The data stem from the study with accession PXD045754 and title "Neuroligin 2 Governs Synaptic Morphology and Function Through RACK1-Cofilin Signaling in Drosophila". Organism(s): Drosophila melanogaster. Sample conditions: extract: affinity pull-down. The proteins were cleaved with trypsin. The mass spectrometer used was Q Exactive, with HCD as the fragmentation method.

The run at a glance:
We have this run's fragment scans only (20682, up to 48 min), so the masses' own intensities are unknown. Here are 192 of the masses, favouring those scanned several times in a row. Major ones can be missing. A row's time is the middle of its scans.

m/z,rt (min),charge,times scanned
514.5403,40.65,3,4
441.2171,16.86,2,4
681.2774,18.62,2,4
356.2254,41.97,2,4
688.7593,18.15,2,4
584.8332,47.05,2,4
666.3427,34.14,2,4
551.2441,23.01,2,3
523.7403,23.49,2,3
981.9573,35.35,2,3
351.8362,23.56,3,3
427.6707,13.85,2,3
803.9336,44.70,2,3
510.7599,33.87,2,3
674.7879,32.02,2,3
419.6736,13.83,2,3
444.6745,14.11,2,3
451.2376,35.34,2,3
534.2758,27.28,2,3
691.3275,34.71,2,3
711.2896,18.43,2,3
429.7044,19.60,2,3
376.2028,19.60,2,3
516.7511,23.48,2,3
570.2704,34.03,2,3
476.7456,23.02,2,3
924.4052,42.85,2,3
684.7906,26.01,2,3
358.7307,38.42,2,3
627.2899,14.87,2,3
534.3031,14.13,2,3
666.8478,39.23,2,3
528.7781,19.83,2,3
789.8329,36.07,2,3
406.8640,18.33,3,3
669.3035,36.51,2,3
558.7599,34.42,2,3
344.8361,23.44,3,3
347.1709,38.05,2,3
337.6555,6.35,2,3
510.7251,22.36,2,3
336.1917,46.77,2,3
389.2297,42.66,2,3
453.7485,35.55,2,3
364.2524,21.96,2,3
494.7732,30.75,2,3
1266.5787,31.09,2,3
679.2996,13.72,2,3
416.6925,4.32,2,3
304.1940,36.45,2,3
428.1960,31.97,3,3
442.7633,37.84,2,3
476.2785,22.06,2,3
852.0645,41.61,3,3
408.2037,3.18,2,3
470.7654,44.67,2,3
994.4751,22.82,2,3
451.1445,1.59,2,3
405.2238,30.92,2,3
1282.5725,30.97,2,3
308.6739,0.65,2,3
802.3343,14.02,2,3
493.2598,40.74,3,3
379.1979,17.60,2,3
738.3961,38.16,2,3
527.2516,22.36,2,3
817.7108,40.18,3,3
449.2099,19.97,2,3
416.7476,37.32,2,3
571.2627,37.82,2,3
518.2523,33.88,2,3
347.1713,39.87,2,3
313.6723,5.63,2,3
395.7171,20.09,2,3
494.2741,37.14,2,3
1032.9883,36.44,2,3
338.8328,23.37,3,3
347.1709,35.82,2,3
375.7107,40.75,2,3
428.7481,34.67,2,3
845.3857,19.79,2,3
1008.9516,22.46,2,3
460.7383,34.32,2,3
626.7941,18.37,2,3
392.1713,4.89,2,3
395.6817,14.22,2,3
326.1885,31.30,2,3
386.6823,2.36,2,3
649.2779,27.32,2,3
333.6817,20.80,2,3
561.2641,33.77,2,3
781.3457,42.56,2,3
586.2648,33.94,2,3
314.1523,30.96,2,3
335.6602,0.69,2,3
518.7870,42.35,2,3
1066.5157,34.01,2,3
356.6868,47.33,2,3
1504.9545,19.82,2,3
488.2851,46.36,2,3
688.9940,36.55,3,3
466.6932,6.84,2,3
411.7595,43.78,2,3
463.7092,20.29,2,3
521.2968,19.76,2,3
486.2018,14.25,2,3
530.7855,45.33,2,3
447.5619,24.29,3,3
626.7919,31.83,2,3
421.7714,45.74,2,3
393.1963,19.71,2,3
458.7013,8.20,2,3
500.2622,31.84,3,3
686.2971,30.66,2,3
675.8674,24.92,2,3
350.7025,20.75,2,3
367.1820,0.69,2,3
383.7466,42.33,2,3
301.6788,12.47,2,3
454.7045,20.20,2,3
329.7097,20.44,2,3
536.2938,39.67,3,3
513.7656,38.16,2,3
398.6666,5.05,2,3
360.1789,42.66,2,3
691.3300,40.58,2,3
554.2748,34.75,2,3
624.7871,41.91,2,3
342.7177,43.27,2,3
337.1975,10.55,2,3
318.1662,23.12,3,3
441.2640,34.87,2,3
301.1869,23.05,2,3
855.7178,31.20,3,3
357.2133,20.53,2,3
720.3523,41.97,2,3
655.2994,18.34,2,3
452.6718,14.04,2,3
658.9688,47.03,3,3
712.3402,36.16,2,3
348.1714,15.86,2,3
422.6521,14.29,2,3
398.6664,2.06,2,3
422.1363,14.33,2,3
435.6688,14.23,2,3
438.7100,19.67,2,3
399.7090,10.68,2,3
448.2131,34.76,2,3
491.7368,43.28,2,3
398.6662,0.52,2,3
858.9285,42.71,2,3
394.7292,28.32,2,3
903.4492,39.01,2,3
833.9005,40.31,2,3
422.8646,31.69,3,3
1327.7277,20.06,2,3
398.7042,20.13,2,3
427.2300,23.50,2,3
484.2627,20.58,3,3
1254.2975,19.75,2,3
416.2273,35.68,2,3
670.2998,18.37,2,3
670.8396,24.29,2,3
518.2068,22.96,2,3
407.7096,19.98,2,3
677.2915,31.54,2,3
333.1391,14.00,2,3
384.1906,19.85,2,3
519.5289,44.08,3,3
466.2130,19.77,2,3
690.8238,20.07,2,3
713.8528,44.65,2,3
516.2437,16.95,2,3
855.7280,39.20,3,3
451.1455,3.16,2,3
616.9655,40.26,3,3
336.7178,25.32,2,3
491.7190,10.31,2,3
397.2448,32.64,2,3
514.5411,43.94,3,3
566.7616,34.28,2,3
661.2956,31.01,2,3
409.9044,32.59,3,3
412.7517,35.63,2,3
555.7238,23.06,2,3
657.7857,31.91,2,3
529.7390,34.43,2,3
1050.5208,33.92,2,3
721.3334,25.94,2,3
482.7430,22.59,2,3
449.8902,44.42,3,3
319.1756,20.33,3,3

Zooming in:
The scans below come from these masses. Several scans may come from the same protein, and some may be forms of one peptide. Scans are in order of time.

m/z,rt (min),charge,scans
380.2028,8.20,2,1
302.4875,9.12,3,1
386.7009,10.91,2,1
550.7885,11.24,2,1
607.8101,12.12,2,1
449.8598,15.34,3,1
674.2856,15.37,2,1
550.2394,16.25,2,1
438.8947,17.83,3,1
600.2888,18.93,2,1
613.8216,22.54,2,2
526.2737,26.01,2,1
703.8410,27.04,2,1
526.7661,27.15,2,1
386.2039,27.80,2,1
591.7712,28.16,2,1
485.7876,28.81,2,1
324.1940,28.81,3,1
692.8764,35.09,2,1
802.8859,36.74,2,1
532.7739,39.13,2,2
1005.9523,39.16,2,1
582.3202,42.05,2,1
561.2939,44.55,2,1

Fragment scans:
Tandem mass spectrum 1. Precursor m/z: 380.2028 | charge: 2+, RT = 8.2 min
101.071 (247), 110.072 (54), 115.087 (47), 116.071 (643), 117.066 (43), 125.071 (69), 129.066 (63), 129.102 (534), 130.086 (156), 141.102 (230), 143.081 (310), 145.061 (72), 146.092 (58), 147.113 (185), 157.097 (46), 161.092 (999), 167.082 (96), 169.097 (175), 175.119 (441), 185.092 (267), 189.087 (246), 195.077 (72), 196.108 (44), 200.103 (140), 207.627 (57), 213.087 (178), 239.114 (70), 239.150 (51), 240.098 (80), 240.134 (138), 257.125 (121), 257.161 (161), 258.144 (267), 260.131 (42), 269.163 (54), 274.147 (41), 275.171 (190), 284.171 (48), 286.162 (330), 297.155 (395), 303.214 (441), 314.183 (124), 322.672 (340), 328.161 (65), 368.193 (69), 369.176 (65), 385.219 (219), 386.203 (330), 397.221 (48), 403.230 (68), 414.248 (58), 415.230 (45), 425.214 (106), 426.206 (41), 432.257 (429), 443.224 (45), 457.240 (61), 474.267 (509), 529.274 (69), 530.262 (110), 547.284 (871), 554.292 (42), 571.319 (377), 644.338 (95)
Peak assignments:
101.071	Q immonium
129.102	y1-H2O+
130.086	y1-NH3+
147.113	y1+
161.092	a2+
189.087	b2+
257.161	y2-H2O+
258.144	a3+
275.171	y2+
286.162	y5++
297.155	int(PAQ)
328.161	int(AQQ)
385.219	y3-H2O+
386.203	y3-NH3+
403.230	y3+
425.214	int(PAQQ)
457.240	y4-NH3+
474.267	y4+
554.292	y5-NH3+
571.319	y5+
Peptide call: TSPAQQK
Posterior probability: 99%

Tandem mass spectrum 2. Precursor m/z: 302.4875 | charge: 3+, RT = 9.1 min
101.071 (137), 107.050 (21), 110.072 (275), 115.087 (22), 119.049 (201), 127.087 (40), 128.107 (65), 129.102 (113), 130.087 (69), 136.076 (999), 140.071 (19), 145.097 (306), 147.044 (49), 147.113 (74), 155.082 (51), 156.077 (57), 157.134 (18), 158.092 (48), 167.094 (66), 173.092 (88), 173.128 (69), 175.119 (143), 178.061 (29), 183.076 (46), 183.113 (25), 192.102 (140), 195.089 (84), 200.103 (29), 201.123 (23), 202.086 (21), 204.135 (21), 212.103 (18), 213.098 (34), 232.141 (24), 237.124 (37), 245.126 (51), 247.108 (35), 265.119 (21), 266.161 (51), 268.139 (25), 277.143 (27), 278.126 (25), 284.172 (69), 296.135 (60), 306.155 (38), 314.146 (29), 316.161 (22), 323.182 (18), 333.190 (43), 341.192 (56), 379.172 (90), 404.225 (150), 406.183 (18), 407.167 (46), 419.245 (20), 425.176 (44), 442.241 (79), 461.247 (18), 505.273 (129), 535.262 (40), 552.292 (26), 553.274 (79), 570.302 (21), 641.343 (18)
Peak assignments:
101.071	Q immonium
110.072	H immonium
129.102	y1-H2O+
130.087	y1-NH3+
136.076	Y immonium
147.113	y1+
237.124	a2+
247.108	b2-H2O+
265.119	b2+
266.161	y2-H2O+
277.143	y5-NH3++
278.126	int(TGH-H2O)
284.172	y2+
296.135	int(TGH)
323.182	y3-H2O+
341.192	y3+
442.241	y4+
552.292	y5-H2O+
553.274	y5-NH3+
570.302	y5+
641.343	y6+
Peptide call: YTAQTGHK
Posterior probability: 99%

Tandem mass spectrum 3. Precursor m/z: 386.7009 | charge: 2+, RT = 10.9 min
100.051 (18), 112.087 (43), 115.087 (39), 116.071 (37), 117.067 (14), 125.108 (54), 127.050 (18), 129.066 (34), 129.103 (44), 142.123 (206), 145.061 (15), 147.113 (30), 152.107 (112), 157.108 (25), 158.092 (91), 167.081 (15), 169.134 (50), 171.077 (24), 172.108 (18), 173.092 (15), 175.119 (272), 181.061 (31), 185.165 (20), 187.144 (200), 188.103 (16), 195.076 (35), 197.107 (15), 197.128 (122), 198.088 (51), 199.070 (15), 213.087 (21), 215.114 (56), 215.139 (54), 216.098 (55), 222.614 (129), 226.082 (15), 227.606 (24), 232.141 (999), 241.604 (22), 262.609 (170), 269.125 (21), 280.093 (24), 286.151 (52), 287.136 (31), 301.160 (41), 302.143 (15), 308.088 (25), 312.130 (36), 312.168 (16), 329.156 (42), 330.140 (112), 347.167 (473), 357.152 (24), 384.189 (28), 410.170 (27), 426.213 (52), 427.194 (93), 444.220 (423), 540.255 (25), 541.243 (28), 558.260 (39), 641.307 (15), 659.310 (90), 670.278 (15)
Peak assignments:
112.087	R-NH3 immonium
157.108	y1-H2O+
158.092	y1-NH3+
175.119	y1+
187.144	a2+
188.103	int(TN-CO)
197.128	b2-H2O+
198.088	int(TN-H2O)
213.087	int(PN[Deamidated])
215.114	y2-NH3+
215.139	b2+
216.098	int(TN)
222.614	y4++
232.141	y2+
329.156	y3-H2O+
330.140	y3-NH3+
347.167	y3+
426.213	y4-H2O+
427.194	y4-NH3+
444.220	y4+
558.260	y5+
641.307	y6-H2O+
659.310	y6+
Peptide call: LTNPN[Deamidated]GR
Posterior probability: 99%

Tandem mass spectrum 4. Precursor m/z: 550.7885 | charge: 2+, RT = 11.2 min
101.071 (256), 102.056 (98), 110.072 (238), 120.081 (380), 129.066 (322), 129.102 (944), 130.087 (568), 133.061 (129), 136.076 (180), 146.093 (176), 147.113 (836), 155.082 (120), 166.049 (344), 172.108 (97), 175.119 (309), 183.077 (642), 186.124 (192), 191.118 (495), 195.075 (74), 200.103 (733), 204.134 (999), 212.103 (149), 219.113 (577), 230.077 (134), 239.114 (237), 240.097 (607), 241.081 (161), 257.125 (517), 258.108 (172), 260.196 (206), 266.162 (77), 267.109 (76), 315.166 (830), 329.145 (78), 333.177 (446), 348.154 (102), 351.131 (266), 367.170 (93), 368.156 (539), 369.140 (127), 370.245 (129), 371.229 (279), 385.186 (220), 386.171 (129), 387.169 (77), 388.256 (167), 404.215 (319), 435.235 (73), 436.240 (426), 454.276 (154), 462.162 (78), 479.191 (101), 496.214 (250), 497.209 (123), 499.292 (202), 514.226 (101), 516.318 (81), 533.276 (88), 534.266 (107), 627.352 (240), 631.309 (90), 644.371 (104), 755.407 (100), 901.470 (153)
Peak assignments:
101.071	Q immonium
102.056	E immonium
129.102	y1-H2O+
130.087	y1-NH3+
147.113	y1+
172.108	a2+
183.077	b2-NH3+
200.103	b2+
260.196	y2+
329.145	b3+
370.245	y3-H2O+
371.229	y3-NH3+
385.186	int(QQQ)
388.256	y3+
499.292	y4-NH3+
514.226	int(QEQQ)
516.318	y4+
627.352	y5-NH3+
644.371	y5+
755.407	y6-NH3+
901.470	y7+
Peptide call: AQEQQQQLK
Posterior probability: 99%

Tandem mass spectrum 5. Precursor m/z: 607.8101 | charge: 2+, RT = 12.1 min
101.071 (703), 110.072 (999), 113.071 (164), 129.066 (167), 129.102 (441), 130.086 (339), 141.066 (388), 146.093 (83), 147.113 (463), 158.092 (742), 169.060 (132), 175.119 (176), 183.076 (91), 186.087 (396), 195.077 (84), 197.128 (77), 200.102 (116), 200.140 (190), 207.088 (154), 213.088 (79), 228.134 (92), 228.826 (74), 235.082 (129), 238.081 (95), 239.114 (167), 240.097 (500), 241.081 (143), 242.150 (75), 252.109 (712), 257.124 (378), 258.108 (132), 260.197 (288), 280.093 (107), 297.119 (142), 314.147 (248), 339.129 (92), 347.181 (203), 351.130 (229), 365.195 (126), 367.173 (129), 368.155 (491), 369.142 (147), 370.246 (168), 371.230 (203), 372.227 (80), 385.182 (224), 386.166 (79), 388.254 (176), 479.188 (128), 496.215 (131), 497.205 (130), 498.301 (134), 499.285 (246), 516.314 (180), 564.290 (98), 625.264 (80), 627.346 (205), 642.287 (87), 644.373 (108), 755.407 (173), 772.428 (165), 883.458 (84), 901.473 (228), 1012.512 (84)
Compared with scan 4, the neutral mass is about 114.04 Da heavier. Recurring here: scan 4's y1+, y2+, y3+, y4+, y5+ and y7+. Moved by the same mass: scan 4's b2+ to 314.147 (b3+ here).
Peak assignments:
101.071	Q immonium
129.102	y1-H2O+
130.086	y1-NH3+
147.113	y1+
158.092	a2+
169.060	b2-NH3+
186.087	b2+
260.197	y2+
297.119	b3-NH3+
314.147	b3+
368.155	int(QEQ-H2O)
370.246	y3-H2O+
371.230	y3-NH3+
385.182	int(QQQ)
386.166	int(QEQ)
388.254	y3+
498.301	y4-H2O+
499.285	y4-NH3+
516.314	y4+
627.346	y5-NH3+
644.373	y5+
755.407	y6-NH3+
772.428	y6+
883.458	y7-H2O+
901.473	y7+
1012.512	y8-NH3+
Peptide call: NAQEQQQQLK
Posterior probability: 99%

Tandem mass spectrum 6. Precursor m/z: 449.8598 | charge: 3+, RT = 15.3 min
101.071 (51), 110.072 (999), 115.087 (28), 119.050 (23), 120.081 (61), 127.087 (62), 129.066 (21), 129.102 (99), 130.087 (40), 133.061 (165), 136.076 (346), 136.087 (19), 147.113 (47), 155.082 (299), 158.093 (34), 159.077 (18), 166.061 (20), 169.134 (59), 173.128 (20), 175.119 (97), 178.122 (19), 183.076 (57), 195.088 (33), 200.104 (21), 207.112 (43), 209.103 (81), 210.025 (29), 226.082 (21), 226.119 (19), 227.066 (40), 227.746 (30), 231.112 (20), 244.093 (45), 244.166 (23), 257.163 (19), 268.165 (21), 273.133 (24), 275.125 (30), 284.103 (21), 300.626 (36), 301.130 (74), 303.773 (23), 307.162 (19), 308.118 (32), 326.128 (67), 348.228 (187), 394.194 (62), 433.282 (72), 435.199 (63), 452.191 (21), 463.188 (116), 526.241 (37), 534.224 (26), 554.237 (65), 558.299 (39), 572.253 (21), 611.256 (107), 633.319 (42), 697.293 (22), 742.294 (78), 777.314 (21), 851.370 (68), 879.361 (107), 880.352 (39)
Peak assignments:
101.071	Q immonium
110.072	H immonium
133.061	y1+
136.076	Y immonium
155.082	a2+
183.076	b2+
195.088	int(HG)
200.104	int(AQ)
209.103	int(HA)
226.119	a3+
244.093	y2-NH3+
273.133	int(YH-CO)
275.125	int(HH)
301.130	int(YH)
326.128	int(HGM)
452.191	y4-NH3+
463.188	int(HGMH)
526.241	a5+
554.237	b5+
611.256	b6+
742.294	b7+
777.314	y7-NH3+
879.361	b8+
Peptide call: [Gln->pyro-Glu]-QAAYHGMHHAQN
Posterior probability: 95%

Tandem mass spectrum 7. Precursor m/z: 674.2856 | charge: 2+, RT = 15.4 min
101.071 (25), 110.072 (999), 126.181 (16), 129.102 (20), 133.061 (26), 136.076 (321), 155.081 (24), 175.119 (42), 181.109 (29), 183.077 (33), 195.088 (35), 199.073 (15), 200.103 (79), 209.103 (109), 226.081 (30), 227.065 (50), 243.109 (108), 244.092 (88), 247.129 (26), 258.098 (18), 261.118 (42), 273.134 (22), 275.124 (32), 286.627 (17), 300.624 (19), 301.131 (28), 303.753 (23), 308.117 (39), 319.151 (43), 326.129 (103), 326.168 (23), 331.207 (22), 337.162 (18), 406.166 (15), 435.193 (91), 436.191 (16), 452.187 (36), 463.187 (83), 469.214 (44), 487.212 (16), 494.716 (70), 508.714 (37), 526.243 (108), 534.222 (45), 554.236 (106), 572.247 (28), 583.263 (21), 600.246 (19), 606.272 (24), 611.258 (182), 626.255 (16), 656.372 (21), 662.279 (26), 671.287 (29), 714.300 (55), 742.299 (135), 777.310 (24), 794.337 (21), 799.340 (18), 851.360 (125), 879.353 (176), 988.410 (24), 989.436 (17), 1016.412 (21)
Same neutral mass as scan 6, at another charge and at about the same time. Shared peaks include that scan's b2+, b5+, b6+, b7+, b8+ and y1+.
Peak assignments:
101.071	Q immonium
110.072	H immonium
133.061	y1+
136.076	Y immonium
155.081	a2+
181.109	int(HA-CO)
183.077	b2+
195.088	int(HG)
200.103	int(AQ)
209.103	int(HA)
243.109	y2-H2O+
244.092	y2-NH3+
247.129	int(HH-CO)
261.118	y2+
273.134	int(YH-CO)
275.124	int(HH)
301.131	int(YH)
326.129	int(HGM)
337.162	int(HAQ)
406.166	int(MHH)
452.187	y4-NH3+
463.187	int(HGMH)
469.214	y4+
508.714	b9++
526.243	a5+
554.236	b5+
583.263	a6+
606.272	y5+
611.258	b6+
714.300	a7+
742.299	b7+
777.310	y7-NH3+
794.337	y7+
851.360	a8+
879.353	b8+
1016.412	b9+
Peptide call: [Gln->pyro-Glu]-QAAYHGMHHAQN
Posterior probability: 99%

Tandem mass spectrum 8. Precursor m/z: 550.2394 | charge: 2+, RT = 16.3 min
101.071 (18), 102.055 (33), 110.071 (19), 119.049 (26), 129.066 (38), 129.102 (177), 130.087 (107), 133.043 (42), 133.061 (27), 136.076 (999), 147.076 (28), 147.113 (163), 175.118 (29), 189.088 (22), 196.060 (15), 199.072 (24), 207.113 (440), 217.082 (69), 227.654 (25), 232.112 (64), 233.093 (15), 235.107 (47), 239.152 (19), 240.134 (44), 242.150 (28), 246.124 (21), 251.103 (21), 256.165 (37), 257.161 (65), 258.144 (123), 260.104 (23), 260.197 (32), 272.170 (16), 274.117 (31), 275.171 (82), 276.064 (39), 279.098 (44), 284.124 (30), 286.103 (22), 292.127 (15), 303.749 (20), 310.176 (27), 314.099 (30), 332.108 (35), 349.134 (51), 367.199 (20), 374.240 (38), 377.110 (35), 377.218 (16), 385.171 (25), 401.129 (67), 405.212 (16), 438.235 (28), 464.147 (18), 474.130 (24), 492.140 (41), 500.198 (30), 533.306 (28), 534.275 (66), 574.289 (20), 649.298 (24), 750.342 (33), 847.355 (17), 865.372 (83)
Peak assignments:
101.071	Q immonium
129.102	y1-H2O+
130.087	y1-NH3+
133.043	C(cam) immonium
136.076	Y immonium
147.113	y1+
189.088	int(DT-CO)
199.072	int(DT-H2O)
207.113	a2+
217.082	int(DT)
232.112	int(C[Carbamidomethyl]V-CO)
235.107	b2+
251.103	int(YD-CO)
257.161	y2-H2O+
258.144	y2-NH3+
260.104	int(C[Carbamidomethyl]V)
275.171	y2+
276.064	int(DC[Carbamidomethyl])
279.098	int(YD)
314.099	int(DTD-H2O)
332.108	int(DTD)
374.240	y3+
377.110	int(TDC[Carbamidomethyl])
492.140	int(DTDC[Carbamidomethyl])
534.275	y4+
649.298	y5+
750.342	y6+
847.355	y7-H2O+
865.372	y7+
Peptide call: AYDTDC[Carbamidomethyl]VQK
Posterior probability: 99%

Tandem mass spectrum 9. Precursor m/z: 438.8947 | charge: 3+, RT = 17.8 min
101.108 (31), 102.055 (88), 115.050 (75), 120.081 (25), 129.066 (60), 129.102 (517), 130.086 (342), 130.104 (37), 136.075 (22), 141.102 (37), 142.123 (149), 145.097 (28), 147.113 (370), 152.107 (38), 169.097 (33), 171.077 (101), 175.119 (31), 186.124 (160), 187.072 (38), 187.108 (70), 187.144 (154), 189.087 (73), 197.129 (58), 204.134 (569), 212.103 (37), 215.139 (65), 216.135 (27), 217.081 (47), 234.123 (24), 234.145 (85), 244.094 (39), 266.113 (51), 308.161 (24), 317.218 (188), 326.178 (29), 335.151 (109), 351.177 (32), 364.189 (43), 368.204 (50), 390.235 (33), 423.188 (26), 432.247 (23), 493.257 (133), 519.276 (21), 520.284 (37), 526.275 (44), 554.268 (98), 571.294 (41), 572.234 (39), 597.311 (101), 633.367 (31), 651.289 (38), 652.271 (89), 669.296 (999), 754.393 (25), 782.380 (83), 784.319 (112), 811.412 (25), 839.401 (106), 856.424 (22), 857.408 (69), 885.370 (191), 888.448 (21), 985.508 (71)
Peak assignments:
101.108	K immonium
102.055	E immonium
129.102	y1-H2O+
130.086	y1-NH3+
130.104	y1-H2O+ 13C
147.113	y1+
186.124	y2-H2O+
187.108	y2-NH3+
187.144	a2+
197.129	b2-H2O+
204.134	y2+
215.139	b2+
317.218	y3+
368.204	int(PNR)
432.247	y4+
493.257	y9++
554.268	int(PNRGE)
669.296	int(PNRGED)
888.448	y8+
985.508	y9+
Peptide call: ITDPNRGEDIGK
Posterior probability: 99%

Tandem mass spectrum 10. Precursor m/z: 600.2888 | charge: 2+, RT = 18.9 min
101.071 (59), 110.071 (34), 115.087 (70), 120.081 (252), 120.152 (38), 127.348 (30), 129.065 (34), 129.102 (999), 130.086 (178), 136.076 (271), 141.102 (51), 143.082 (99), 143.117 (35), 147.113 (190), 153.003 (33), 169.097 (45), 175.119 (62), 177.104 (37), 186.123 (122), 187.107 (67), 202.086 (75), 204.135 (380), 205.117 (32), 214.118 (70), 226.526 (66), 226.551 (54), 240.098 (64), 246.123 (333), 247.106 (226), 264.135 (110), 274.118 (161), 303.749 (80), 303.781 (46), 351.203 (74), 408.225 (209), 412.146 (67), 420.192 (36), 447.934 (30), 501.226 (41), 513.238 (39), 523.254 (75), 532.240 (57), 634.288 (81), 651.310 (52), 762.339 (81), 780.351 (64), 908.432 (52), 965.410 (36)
Peak assignments:
101.071	a1+
120.081	F immonium
129.102	y1-H2O+
130.086	y1-NH3+
136.076	Y immonium
147.113	y1+
186.123	y2-H2O+
187.107	y2-NH3+
204.135	y2+
264.135	a2+
274.118	b2-H2O+
351.203	y3+
408.225	y4+
523.254	y5+
532.240	b4-NH3+
634.288	y6-NH3+
651.310	y6+
762.339	y7-H2O+
780.351	y7+
Peptide call: QYKEQDGFGK
Posterior probability: 99%

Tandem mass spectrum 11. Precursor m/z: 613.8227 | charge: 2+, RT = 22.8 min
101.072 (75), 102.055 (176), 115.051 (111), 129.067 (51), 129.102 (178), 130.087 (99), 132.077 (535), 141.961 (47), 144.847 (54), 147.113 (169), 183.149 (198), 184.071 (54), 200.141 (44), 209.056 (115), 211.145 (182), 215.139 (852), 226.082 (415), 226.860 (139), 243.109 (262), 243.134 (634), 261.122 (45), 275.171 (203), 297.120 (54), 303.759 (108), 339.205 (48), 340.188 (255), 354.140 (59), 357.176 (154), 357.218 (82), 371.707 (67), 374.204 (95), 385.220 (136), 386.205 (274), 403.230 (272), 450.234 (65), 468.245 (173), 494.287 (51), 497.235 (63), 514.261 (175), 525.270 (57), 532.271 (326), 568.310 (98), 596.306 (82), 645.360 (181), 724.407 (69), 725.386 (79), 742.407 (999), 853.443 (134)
Peak assignments:
101.072	Q immonium
102.055	E immonium
129.067	int(GA)
129.102	y1-H2O+
130.087	y1-NH3+
147.113	y1+
183.149	int(PL-CO)
200.141	y2-H2O+
211.145	int(PL)
215.139	a2+
243.109	int(NQ)
243.134	b2+
275.171	y3+
339.205	int(QPL)
340.188	int(PLE)
357.176	b3+
371.707	y7++
385.220	y4-H2O+
386.205	y4-NH3+
403.230	y4+
468.245	int(QPLE)
514.261	y5-H2O+
525.270	int(PLEQG)
532.271	y5+
596.306	int(PLEQGA)
645.360	y6+
724.407	y7-H2O+
725.386	y7-NH3+
742.407	y7+
853.443	y8-NH3+
Peptide call: LENQPLEQGAK
Posterior probability: 99%

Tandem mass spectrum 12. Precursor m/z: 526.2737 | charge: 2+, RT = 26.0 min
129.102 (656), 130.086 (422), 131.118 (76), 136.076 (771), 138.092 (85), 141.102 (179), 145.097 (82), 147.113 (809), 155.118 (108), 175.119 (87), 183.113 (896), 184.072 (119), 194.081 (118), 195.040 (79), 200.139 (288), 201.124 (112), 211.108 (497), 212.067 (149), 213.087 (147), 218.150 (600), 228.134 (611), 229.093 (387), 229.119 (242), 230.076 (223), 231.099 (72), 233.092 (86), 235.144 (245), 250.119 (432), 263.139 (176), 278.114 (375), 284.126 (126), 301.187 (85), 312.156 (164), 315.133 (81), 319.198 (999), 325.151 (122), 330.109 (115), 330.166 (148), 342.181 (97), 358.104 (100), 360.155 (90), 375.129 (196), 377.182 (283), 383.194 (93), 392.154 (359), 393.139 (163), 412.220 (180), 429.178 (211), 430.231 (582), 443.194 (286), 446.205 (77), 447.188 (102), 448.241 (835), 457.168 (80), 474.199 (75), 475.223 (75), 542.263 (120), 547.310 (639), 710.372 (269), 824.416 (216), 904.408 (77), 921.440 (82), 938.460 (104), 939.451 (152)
Peak assignments:
129.102	y1-H2O+
130.086	y1-NH3+
136.076	Y immonium
147.113	y1+
200.139	a2+
201.124	y2-NH3+
211.108	b2-NH3+
213.087	int(ET-H2O)
218.150	y2+
228.134	b2+
229.093	int(NN)
229.119	int(VE)
231.099	int(ET)
235.144	int(YV-CO)
250.119	int(NY-CO)
263.139	int(YV)
278.114	int(NY)
301.187	y3-H2O+
312.156	int(VET-H2O)
319.198	y3+
325.151	b3-NH3+
330.166	int(VET)
342.181	b3+
377.182	int(NYV)
392.154	int(NNY)
430.231	y4-H2O+
448.241	y4+
547.310	y5+
710.372	y6+
824.416	y7+
921.440	y8-NH3+
938.460	y8+
Peptide call: LNNYVETAK
Posterior probability: 99%

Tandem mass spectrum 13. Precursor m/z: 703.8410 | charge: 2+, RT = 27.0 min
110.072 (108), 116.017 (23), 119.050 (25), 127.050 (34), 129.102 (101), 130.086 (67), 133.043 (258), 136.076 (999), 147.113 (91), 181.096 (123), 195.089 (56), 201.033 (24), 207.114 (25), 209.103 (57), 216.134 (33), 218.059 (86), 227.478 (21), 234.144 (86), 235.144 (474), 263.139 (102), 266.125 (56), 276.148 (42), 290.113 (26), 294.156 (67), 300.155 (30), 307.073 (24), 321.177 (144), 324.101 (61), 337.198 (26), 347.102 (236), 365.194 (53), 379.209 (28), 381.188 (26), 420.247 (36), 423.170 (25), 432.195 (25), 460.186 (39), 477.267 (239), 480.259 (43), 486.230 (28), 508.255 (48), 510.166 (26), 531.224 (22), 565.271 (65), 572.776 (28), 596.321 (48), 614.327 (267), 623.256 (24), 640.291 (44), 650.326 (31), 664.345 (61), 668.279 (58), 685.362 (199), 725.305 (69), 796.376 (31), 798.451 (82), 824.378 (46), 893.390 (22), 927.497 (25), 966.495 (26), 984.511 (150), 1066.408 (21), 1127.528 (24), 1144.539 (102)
Peak assignments:
110.072	H immonium
129.102	y1-H2O+
130.086	y1-NH3+
133.043	C(cam) immonium
136.076	Y immonium
147.113	y1+
195.089	int(HG)
209.103	int(AH)
216.134	y2-H2O+
218.059	int(C[Carbamidomethyl]G)
234.144	y2+
235.144	a2+
263.139	b2+
266.125	int(AHG)
294.156	int(HGV)
300.155	int(GEI)
321.177	y3+
324.101	int(YC[Carbamidomethyl])
347.102	int(C[Carbamidomethyl]GE)
365.194	int(AHGV)
379.209	int(IAHG)
381.188	int(HGVS)
420.247	y4+
423.170	b3+
460.186	int(C[Carbamidomethyl]GEI)
477.267	y5+
510.166	int(YC[Carbamidomethyl]GE)
572.776	y11++
596.321	y6-H2O+
614.327	y6+
685.362	y7+
798.451	y8+
927.497	y9+
966.495	y10-H2O+
984.511	y10+
1144.539	y11+
Peptide call: VYC[Carbamidomethyl]GEIAHGVSSK
Posterior probability: 99%

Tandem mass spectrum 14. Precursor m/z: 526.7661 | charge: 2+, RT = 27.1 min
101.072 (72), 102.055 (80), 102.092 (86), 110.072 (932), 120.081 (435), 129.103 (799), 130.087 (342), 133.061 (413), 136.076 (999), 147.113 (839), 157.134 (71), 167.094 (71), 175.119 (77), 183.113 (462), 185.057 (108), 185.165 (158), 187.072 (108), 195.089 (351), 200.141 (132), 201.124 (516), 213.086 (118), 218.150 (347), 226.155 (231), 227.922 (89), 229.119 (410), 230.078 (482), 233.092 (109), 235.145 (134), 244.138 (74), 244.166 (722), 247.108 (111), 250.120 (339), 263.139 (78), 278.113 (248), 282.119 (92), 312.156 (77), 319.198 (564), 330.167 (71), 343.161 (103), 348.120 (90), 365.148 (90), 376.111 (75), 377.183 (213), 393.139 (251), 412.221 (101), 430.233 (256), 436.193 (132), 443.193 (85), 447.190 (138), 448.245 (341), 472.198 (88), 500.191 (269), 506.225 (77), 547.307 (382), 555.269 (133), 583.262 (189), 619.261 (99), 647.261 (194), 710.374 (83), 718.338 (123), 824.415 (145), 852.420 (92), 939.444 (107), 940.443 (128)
Relative to scan 12, this peptide measures about 0.98 Da heavier. Recurring here: scan 12's y1+, y2+, y3+, y4+, y5+, y6+ and y7+. Shifted by that mass: that scan's b2+ to 229.119, b3+ to 343.161, y8+ to 939.444.
Peak assignments:
102.055	E immonium
129.103	y1-H2O+
130.087	y1-NH3+
136.076	Y immonium
147.113	y1+
200.141	y2-H2O+
201.124	a2+
218.150	y2+
229.119	b2+
312.156	int(VET-H2O)
319.198	y3+
330.167	int(VET)
343.161	b3+
377.183	int(NYV)
393.139	int(N[Deamidated]NY)
430.233	y4-H2O+
448.245	y4+
506.225	b4+
547.307	y5+
710.374	y6+
824.415	y7+
939.444	y8+
Peptide call: LN[Deamidated]NYVETAK
Posterior probability: 99%

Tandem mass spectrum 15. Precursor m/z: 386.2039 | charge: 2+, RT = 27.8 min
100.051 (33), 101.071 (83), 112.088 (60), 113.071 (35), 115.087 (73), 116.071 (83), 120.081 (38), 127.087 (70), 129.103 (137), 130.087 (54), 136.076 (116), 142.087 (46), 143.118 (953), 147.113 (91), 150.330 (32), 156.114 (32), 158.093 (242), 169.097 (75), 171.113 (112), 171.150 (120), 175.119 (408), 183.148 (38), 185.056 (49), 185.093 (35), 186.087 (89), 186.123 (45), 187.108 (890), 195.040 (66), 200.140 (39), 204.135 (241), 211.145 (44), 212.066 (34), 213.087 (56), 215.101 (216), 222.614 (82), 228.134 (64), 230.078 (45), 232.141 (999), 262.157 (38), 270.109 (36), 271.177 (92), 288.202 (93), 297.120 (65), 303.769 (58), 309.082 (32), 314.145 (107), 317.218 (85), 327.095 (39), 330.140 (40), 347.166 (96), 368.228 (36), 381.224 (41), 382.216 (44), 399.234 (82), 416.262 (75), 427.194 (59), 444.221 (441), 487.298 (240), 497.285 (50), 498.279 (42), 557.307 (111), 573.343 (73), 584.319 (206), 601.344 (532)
Peak assignments:
112.088	R-NH3 immonium
158.093	y1-NH3+
175.119	y1+
183.148	int(IP-CO)
185.093	int(PD-CO)
187.108	a2+
211.145	int(IP)
213.087	int(PD)
215.101	b2+
222.614	y4++
232.141	y2+
270.109	int(PDG)
330.140	y3-NH3+
347.166	y3+
427.194	y4-NH3+
444.221	y4+
557.307	y5+
Peptide call: DVIPDGR
Posterior probability: 98%

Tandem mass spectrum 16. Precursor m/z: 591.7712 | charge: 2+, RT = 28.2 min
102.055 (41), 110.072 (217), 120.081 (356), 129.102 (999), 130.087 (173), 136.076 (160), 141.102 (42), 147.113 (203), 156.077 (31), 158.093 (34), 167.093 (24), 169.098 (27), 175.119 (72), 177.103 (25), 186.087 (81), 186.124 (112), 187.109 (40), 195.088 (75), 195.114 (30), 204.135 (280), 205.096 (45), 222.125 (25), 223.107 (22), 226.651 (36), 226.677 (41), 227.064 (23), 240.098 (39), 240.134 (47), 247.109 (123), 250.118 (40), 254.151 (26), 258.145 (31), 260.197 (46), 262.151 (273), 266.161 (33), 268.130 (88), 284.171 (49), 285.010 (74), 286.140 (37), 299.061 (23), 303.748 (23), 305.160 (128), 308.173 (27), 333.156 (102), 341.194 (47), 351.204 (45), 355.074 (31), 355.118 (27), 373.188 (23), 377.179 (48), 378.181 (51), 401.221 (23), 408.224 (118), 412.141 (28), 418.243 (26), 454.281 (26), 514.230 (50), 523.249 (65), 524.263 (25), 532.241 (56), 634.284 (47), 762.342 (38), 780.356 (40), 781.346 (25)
Against scan 10, the neutral mass is about 17.04 Da lighter. Recurring here: scan 10's y1+, y2+, y3+, y4+, y5+ and y7+.
Peak assignments:
102.055	E immonium
120.081	F immonium
129.102	y1-H2O+
130.087	y1-NH3+
136.076	Y immonium
147.113	y1+
186.124	y2-H2O+
187.109	y2-NH3+
204.135	y2+
247.109	a2+
351.204	y3+
408.224	y4+
514.230	b4-H2O+
523.249	y5+
532.241	b4+
634.284	y6-NH3+
762.342	y7-H2O+
780.356	y7+
Peptide call: [Gln->pyro-Glu]-QYKEQDGFGK
Posterior probability: 85%
Other candidates: anything else (confidence 15%)

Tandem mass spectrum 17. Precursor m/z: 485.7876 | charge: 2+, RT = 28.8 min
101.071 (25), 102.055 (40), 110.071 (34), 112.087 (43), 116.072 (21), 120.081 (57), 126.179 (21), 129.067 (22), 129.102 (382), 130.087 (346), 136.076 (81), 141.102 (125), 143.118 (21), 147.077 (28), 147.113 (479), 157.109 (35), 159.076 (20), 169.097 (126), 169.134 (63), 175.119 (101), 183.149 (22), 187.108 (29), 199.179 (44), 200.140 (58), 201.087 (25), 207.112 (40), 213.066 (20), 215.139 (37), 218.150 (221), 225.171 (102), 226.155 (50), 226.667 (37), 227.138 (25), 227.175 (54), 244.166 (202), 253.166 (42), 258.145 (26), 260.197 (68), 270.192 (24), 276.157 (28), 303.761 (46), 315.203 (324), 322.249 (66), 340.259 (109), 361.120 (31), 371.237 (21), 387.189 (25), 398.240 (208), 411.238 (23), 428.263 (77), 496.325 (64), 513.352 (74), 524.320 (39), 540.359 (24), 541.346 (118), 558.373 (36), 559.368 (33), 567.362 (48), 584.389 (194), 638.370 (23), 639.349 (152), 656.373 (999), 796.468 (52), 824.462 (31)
Peak assignments:
112.087	R-NH3 immonium
129.102	y1-H2O+
130.087	y1-NH3+
141.102	int(PA-CO)
147.113	y1+
159.076	int(TG)
169.097	int(PA)
200.140	y2-H2O+
215.139	int(IT)
218.150	y2+
253.166	b2-NH3+
270.192	b2+
315.203	y3+
371.237	b3+
387.189	int(TGLD)
411.238	b4-NH3+
428.263	b4+
513.352	a5+
524.320	b5-NH3+
541.346	b5+
639.349	b6-NH3+
656.373	b6+
796.468	a8+
824.462	b8+
Peptide call: RITGLDPAK
Posterior probability: 99%

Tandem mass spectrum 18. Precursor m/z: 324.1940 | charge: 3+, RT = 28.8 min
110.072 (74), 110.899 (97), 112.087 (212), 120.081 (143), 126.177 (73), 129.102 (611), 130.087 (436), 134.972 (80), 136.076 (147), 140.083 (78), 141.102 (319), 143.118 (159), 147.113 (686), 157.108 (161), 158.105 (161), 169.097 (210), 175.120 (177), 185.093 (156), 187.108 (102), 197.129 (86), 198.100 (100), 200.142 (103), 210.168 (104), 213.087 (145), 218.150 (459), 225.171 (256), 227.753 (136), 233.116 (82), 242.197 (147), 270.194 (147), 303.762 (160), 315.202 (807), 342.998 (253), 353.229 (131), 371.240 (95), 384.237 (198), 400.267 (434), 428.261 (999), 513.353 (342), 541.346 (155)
Same neutral mass as scan 17, in a different charge state and at about the same time. Recurring here: scan 17's b2+, b3+, b4+, b5+, y1+, y2+ and y3+.
Peak assignments:
112.087	R-NH3 immonium
129.102	y1-H2O+
130.087	y1-NH3+
141.102	int(PA-CO)
147.113	y1+
158.105	y3++
169.097	int(PA)
185.093	int(DP-CO)
213.087	int(DP)
218.150	y2+
242.197	a2+
270.194	b2+
315.202	y3+
353.229	b3-H2O+
371.240	b3+
400.267	a4+
428.261	b4+
513.353	a5+
541.346	b5+
Peptide call: RITGLDPAK
Posterior probability: 99%

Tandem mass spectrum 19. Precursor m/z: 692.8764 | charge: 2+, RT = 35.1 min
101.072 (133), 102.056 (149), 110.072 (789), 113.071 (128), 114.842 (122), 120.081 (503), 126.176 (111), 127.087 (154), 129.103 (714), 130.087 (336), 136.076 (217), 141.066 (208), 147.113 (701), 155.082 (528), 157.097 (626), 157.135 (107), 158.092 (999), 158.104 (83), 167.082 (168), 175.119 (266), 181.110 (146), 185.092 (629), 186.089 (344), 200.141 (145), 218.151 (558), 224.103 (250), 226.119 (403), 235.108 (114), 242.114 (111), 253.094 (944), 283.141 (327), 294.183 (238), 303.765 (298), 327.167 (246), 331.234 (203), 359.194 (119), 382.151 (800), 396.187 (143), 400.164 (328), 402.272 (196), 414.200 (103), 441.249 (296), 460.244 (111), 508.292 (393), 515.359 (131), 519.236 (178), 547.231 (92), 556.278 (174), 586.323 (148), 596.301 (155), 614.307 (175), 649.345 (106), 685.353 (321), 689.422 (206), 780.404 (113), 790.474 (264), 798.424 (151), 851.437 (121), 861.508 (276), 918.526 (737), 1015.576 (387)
Peak assignments:
129.103	y1-H2O+
130.087	y1-NH3+
147.113	y1+
158.092	a2+
186.089	b2+
200.141	y2-H2O+
218.151	y2+
224.103	int(SPG-H2O)
226.119	int(PGA)
242.114	int(SPG)
283.141	b3+
327.167	int(PGAT)
331.234	y3+
359.194	int(SSLA)
402.272	y4+
414.200	int(PGATS)
508.292	y11++
515.359	y5+
689.422	y7+
790.474	y8+
861.508	y9+
918.526	y10+
1015.576	y11+
Peptide call: NAPSPGATSSLAIAK
Posterior probability: 99%

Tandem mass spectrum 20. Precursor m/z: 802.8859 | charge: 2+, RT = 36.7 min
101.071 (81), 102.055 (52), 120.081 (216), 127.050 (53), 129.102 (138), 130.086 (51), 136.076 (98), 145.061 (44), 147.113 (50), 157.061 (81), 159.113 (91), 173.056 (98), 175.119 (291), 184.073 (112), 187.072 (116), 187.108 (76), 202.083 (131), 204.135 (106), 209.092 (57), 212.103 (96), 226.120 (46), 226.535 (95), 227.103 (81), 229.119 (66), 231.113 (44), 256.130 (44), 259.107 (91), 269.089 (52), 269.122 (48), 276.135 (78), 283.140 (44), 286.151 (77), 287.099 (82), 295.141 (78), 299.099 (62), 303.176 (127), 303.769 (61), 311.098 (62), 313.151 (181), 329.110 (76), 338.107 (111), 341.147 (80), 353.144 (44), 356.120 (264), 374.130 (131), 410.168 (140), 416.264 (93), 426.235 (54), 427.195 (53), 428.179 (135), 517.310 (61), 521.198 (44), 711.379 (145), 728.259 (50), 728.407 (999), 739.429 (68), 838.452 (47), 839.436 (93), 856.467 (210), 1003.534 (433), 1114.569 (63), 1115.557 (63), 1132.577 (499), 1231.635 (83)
Peak assignments:
101.071	Q immonium
102.055	E immonium
120.081	F immonium
145.061	a2+
159.113	int(SV-CO)
173.056	b2+
175.119	y1+
184.073	int(NS-H2O)
187.108	int(SV)
202.083	int(NS)
212.103	int(PN)
226.120	int(QP)
229.119	int(VE)
259.107	a3+
269.089	b3-H2O+
276.135	int(FQ)
286.151	y2-NH3+
287.099	b3+
295.141	int(PNT-H2O)
303.176	y2+
313.151	int(PNT)
356.120	b4-H2O+
374.130	b4+
416.264	y3+
426.235	int(PNTI)
517.310	y4+
711.379	y6-NH3+
728.407	y6+
838.452	y7-H2O+
839.436	y7-NH3+
856.467	y7+
1003.534	y8+
1114.569	y9-H2O+
1115.557	y9-NH3+
1132.577	y9+
1231.635	y10+
Peptide call: GDNSVEFQPNTIQR
Posterior probability: 99%

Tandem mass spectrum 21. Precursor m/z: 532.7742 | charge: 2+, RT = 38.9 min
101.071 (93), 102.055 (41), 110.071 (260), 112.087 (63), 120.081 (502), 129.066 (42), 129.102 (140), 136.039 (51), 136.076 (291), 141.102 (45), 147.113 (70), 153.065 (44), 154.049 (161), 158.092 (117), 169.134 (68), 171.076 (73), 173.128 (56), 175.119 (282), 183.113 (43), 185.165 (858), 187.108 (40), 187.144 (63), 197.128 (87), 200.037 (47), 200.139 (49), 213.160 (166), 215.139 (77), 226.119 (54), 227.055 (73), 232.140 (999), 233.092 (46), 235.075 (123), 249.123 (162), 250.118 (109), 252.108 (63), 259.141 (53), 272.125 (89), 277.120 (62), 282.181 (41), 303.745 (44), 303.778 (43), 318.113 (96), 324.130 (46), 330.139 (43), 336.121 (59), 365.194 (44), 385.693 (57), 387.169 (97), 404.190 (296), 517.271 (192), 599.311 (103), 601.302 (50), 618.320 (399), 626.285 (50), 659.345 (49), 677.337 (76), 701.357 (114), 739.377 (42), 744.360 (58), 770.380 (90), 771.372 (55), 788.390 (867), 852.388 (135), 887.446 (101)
Peak assignments:
112.087	R-NH3 immonium
158.092	y1-NH3+
175.119	y1+
185.165	a2+
187.108	int(VS)
187.144	int(TI-CO)
197.128	int(TI-H2O)
213.160	b2+
215.139	int(TI)
232.140	y2+
235.075	int(SM[Oxidation])
259.141	y5++
282.181	b3-H2O+
318.113	int(SM[Oxidation]T-H2O)
330.139	y3-NH3+
336.121	int(SM[Oxidation]T)
404.190	y4+
517.271	y5+
618.320	y6+
701.357	y7-CH4SO+
788.390	y8-CH4SO+
852.388	y8+
Peptide call: IVSM[Oxidation]TIGDGR
Posterior probability: 99%

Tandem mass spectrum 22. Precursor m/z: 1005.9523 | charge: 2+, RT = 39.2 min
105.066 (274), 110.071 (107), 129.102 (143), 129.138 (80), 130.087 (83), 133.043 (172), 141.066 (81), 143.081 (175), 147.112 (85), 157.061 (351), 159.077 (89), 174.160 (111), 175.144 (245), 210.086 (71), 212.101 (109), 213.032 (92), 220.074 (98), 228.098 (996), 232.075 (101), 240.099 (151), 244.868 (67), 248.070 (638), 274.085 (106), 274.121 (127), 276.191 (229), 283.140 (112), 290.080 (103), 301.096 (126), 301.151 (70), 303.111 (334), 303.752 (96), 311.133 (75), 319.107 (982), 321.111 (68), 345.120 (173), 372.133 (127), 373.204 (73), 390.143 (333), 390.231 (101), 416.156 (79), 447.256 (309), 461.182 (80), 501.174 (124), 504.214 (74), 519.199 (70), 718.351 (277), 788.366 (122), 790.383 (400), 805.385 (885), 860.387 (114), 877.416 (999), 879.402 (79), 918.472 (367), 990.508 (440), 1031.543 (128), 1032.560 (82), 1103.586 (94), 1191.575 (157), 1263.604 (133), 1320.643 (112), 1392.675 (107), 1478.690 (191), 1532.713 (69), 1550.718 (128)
Peak assignments: -
Peptide call: no confident match

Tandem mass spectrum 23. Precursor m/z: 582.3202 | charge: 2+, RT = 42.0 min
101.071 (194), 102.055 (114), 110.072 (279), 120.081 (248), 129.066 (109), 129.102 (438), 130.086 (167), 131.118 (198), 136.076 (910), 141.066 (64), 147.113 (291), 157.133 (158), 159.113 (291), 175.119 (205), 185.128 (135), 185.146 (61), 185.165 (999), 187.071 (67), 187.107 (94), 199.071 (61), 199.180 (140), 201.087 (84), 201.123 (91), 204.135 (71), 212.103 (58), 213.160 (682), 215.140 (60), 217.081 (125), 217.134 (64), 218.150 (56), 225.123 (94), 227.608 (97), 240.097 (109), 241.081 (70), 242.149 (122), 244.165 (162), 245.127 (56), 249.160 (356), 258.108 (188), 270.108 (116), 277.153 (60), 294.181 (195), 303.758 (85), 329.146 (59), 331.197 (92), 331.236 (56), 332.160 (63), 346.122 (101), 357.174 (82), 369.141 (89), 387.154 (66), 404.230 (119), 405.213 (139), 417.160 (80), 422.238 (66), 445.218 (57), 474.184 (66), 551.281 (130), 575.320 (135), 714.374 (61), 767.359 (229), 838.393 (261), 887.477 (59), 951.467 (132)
Peak assignments:
101.071	Q immonium
102.055	E immonium
120.081	F immonium
129.102	y1-H2O+
130.086	y1-NH3+
147.113	y1+
185.165	a2+
213.160	b2+
277.153	y2-NH3+
294.181	y2+
346.122	int(SEE)
404.230	y3-H2O+
405.213	y3-NH3+
417.160	int(ASEE)
422.238	y3+
474.184	int(SEEQ)
551.281	y4+
767.359	y6+
838.393	y7+
Peptide call: VLIASEEQFK
Posterior probability: 99%

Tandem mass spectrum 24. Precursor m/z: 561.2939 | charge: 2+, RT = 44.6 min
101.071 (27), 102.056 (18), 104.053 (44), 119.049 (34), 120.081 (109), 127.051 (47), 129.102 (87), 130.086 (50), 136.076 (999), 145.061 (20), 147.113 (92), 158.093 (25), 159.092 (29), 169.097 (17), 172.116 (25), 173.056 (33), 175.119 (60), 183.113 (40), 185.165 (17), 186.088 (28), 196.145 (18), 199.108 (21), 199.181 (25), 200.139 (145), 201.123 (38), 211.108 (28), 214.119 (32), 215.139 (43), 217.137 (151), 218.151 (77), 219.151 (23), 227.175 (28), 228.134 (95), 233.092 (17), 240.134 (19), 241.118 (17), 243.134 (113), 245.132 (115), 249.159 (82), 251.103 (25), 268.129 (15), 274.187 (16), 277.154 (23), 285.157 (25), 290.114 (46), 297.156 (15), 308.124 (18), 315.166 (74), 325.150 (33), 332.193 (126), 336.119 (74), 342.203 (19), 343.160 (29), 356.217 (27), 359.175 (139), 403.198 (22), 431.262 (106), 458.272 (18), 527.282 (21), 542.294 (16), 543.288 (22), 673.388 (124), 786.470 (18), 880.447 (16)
Peak assignments:
102.056	E immonium
129.102	y1-H2O+
130.086	y1-NH3+
136.076	Y immonium
145.061	a2+
147.113	y1+
158.093	int(NA-CO)
173.056	b2+
186.088	int(NA)
199.181	int(IL-CO)
200.139	y2-H2O+
201.123	y2-NH3+
214.119	int(VN)
215.139	int(LE-CO)
218.151	y2+
227.175	int(IL)
243.134	int(LE)
249.159	int(YI-CO)
277.154	int(YI)
285.157	int(VNA)
308.124	a3+
315.166	y3-NH3+
325.150	int(EVN-H2O)
332.193	y3+
336.119	b3+
342.203	int(LEV)
343.160	int(EVN)
356.217	int(ILE)
431.262	y4+
542.294	y5-H2O+
673.388	y6+
786.470	y7+
Peptide call: GDYILEVNAK
Posterior probability: 99%

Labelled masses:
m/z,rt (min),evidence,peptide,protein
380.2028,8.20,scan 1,TSPAQQK,Yp3
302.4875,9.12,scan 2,YTAQTGHK,Yp3
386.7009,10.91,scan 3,LTNPN[Deamidated]GR,RpL32
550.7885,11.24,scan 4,AQEQQQQLK,Yp3
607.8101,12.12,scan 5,NAQEQQQQLK,Yp3
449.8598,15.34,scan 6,[Gln->pyro-Glu]-QAAYHGMHHAQN,Yp3
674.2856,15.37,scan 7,[Gln->pyro-Glu]-QAAYHGMHHAQN,Yp3
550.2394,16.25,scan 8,AYDTDC[Carbamidomethyl]VQK,TppII
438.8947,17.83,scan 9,ITDPNRGEDIGK,TppII
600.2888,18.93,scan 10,QYKEQDGFGK,Yp3
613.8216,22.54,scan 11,LENQPLEQGAK,Yp3
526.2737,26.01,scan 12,LNNYVETAK,Yp3
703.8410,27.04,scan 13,VYC[Carbamidomethyl]GEIAHGVSSK,RpL32
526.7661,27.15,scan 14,LN[Deamidated]NYVETAK,Yp3
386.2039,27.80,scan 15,DVIPDGR,TppII
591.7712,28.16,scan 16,[Gln->pyro-Glu]-QYKEQDGFGK,Yp3
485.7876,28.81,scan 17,RITGLDPAK,Yp3
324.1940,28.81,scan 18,RITGLDPAK,Yp3
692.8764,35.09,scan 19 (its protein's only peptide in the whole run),NAPSPGATSSLAIAK,L2HGDH (rests on one peptide)
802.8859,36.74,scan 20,GDNSVEFQPNTIQR,TppII
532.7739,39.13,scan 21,IVSM[Oxidation]TIGDGR,TppII
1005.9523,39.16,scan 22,not assigned,-
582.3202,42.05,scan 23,VLIASEEQFK,l(2)gl
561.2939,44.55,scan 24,GDYILEVNAK,Yp3

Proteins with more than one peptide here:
- Scans 1, 2, 4, 5, 6, 7, 10, 11, 12, 14, 16, 17, 18 and 24: 10 peptides of Vitellogenin-3 (Yp3, P06607). These scans cover residues 53-63, 105-113, 133-139, 160-169, 258-265, 268-276, 365-374, 388-397 and 409-420 of its 420 residues.
- Scans 3 and 13: 2 peptides of Large ribosomal subunit protein eL32 (RpL32, P04359). These scans cover residues 93-105 and 121-127 of its 134 residues.
- Scans 8, 9, 15, 20 and 21: 5 peptides of Tripeptidyl-peptidase 2 (TppII, Q9V6K1). These scans cover residues 385-394, 719-727, 759-772, 790-801 and 926-932 of its 1441 residues.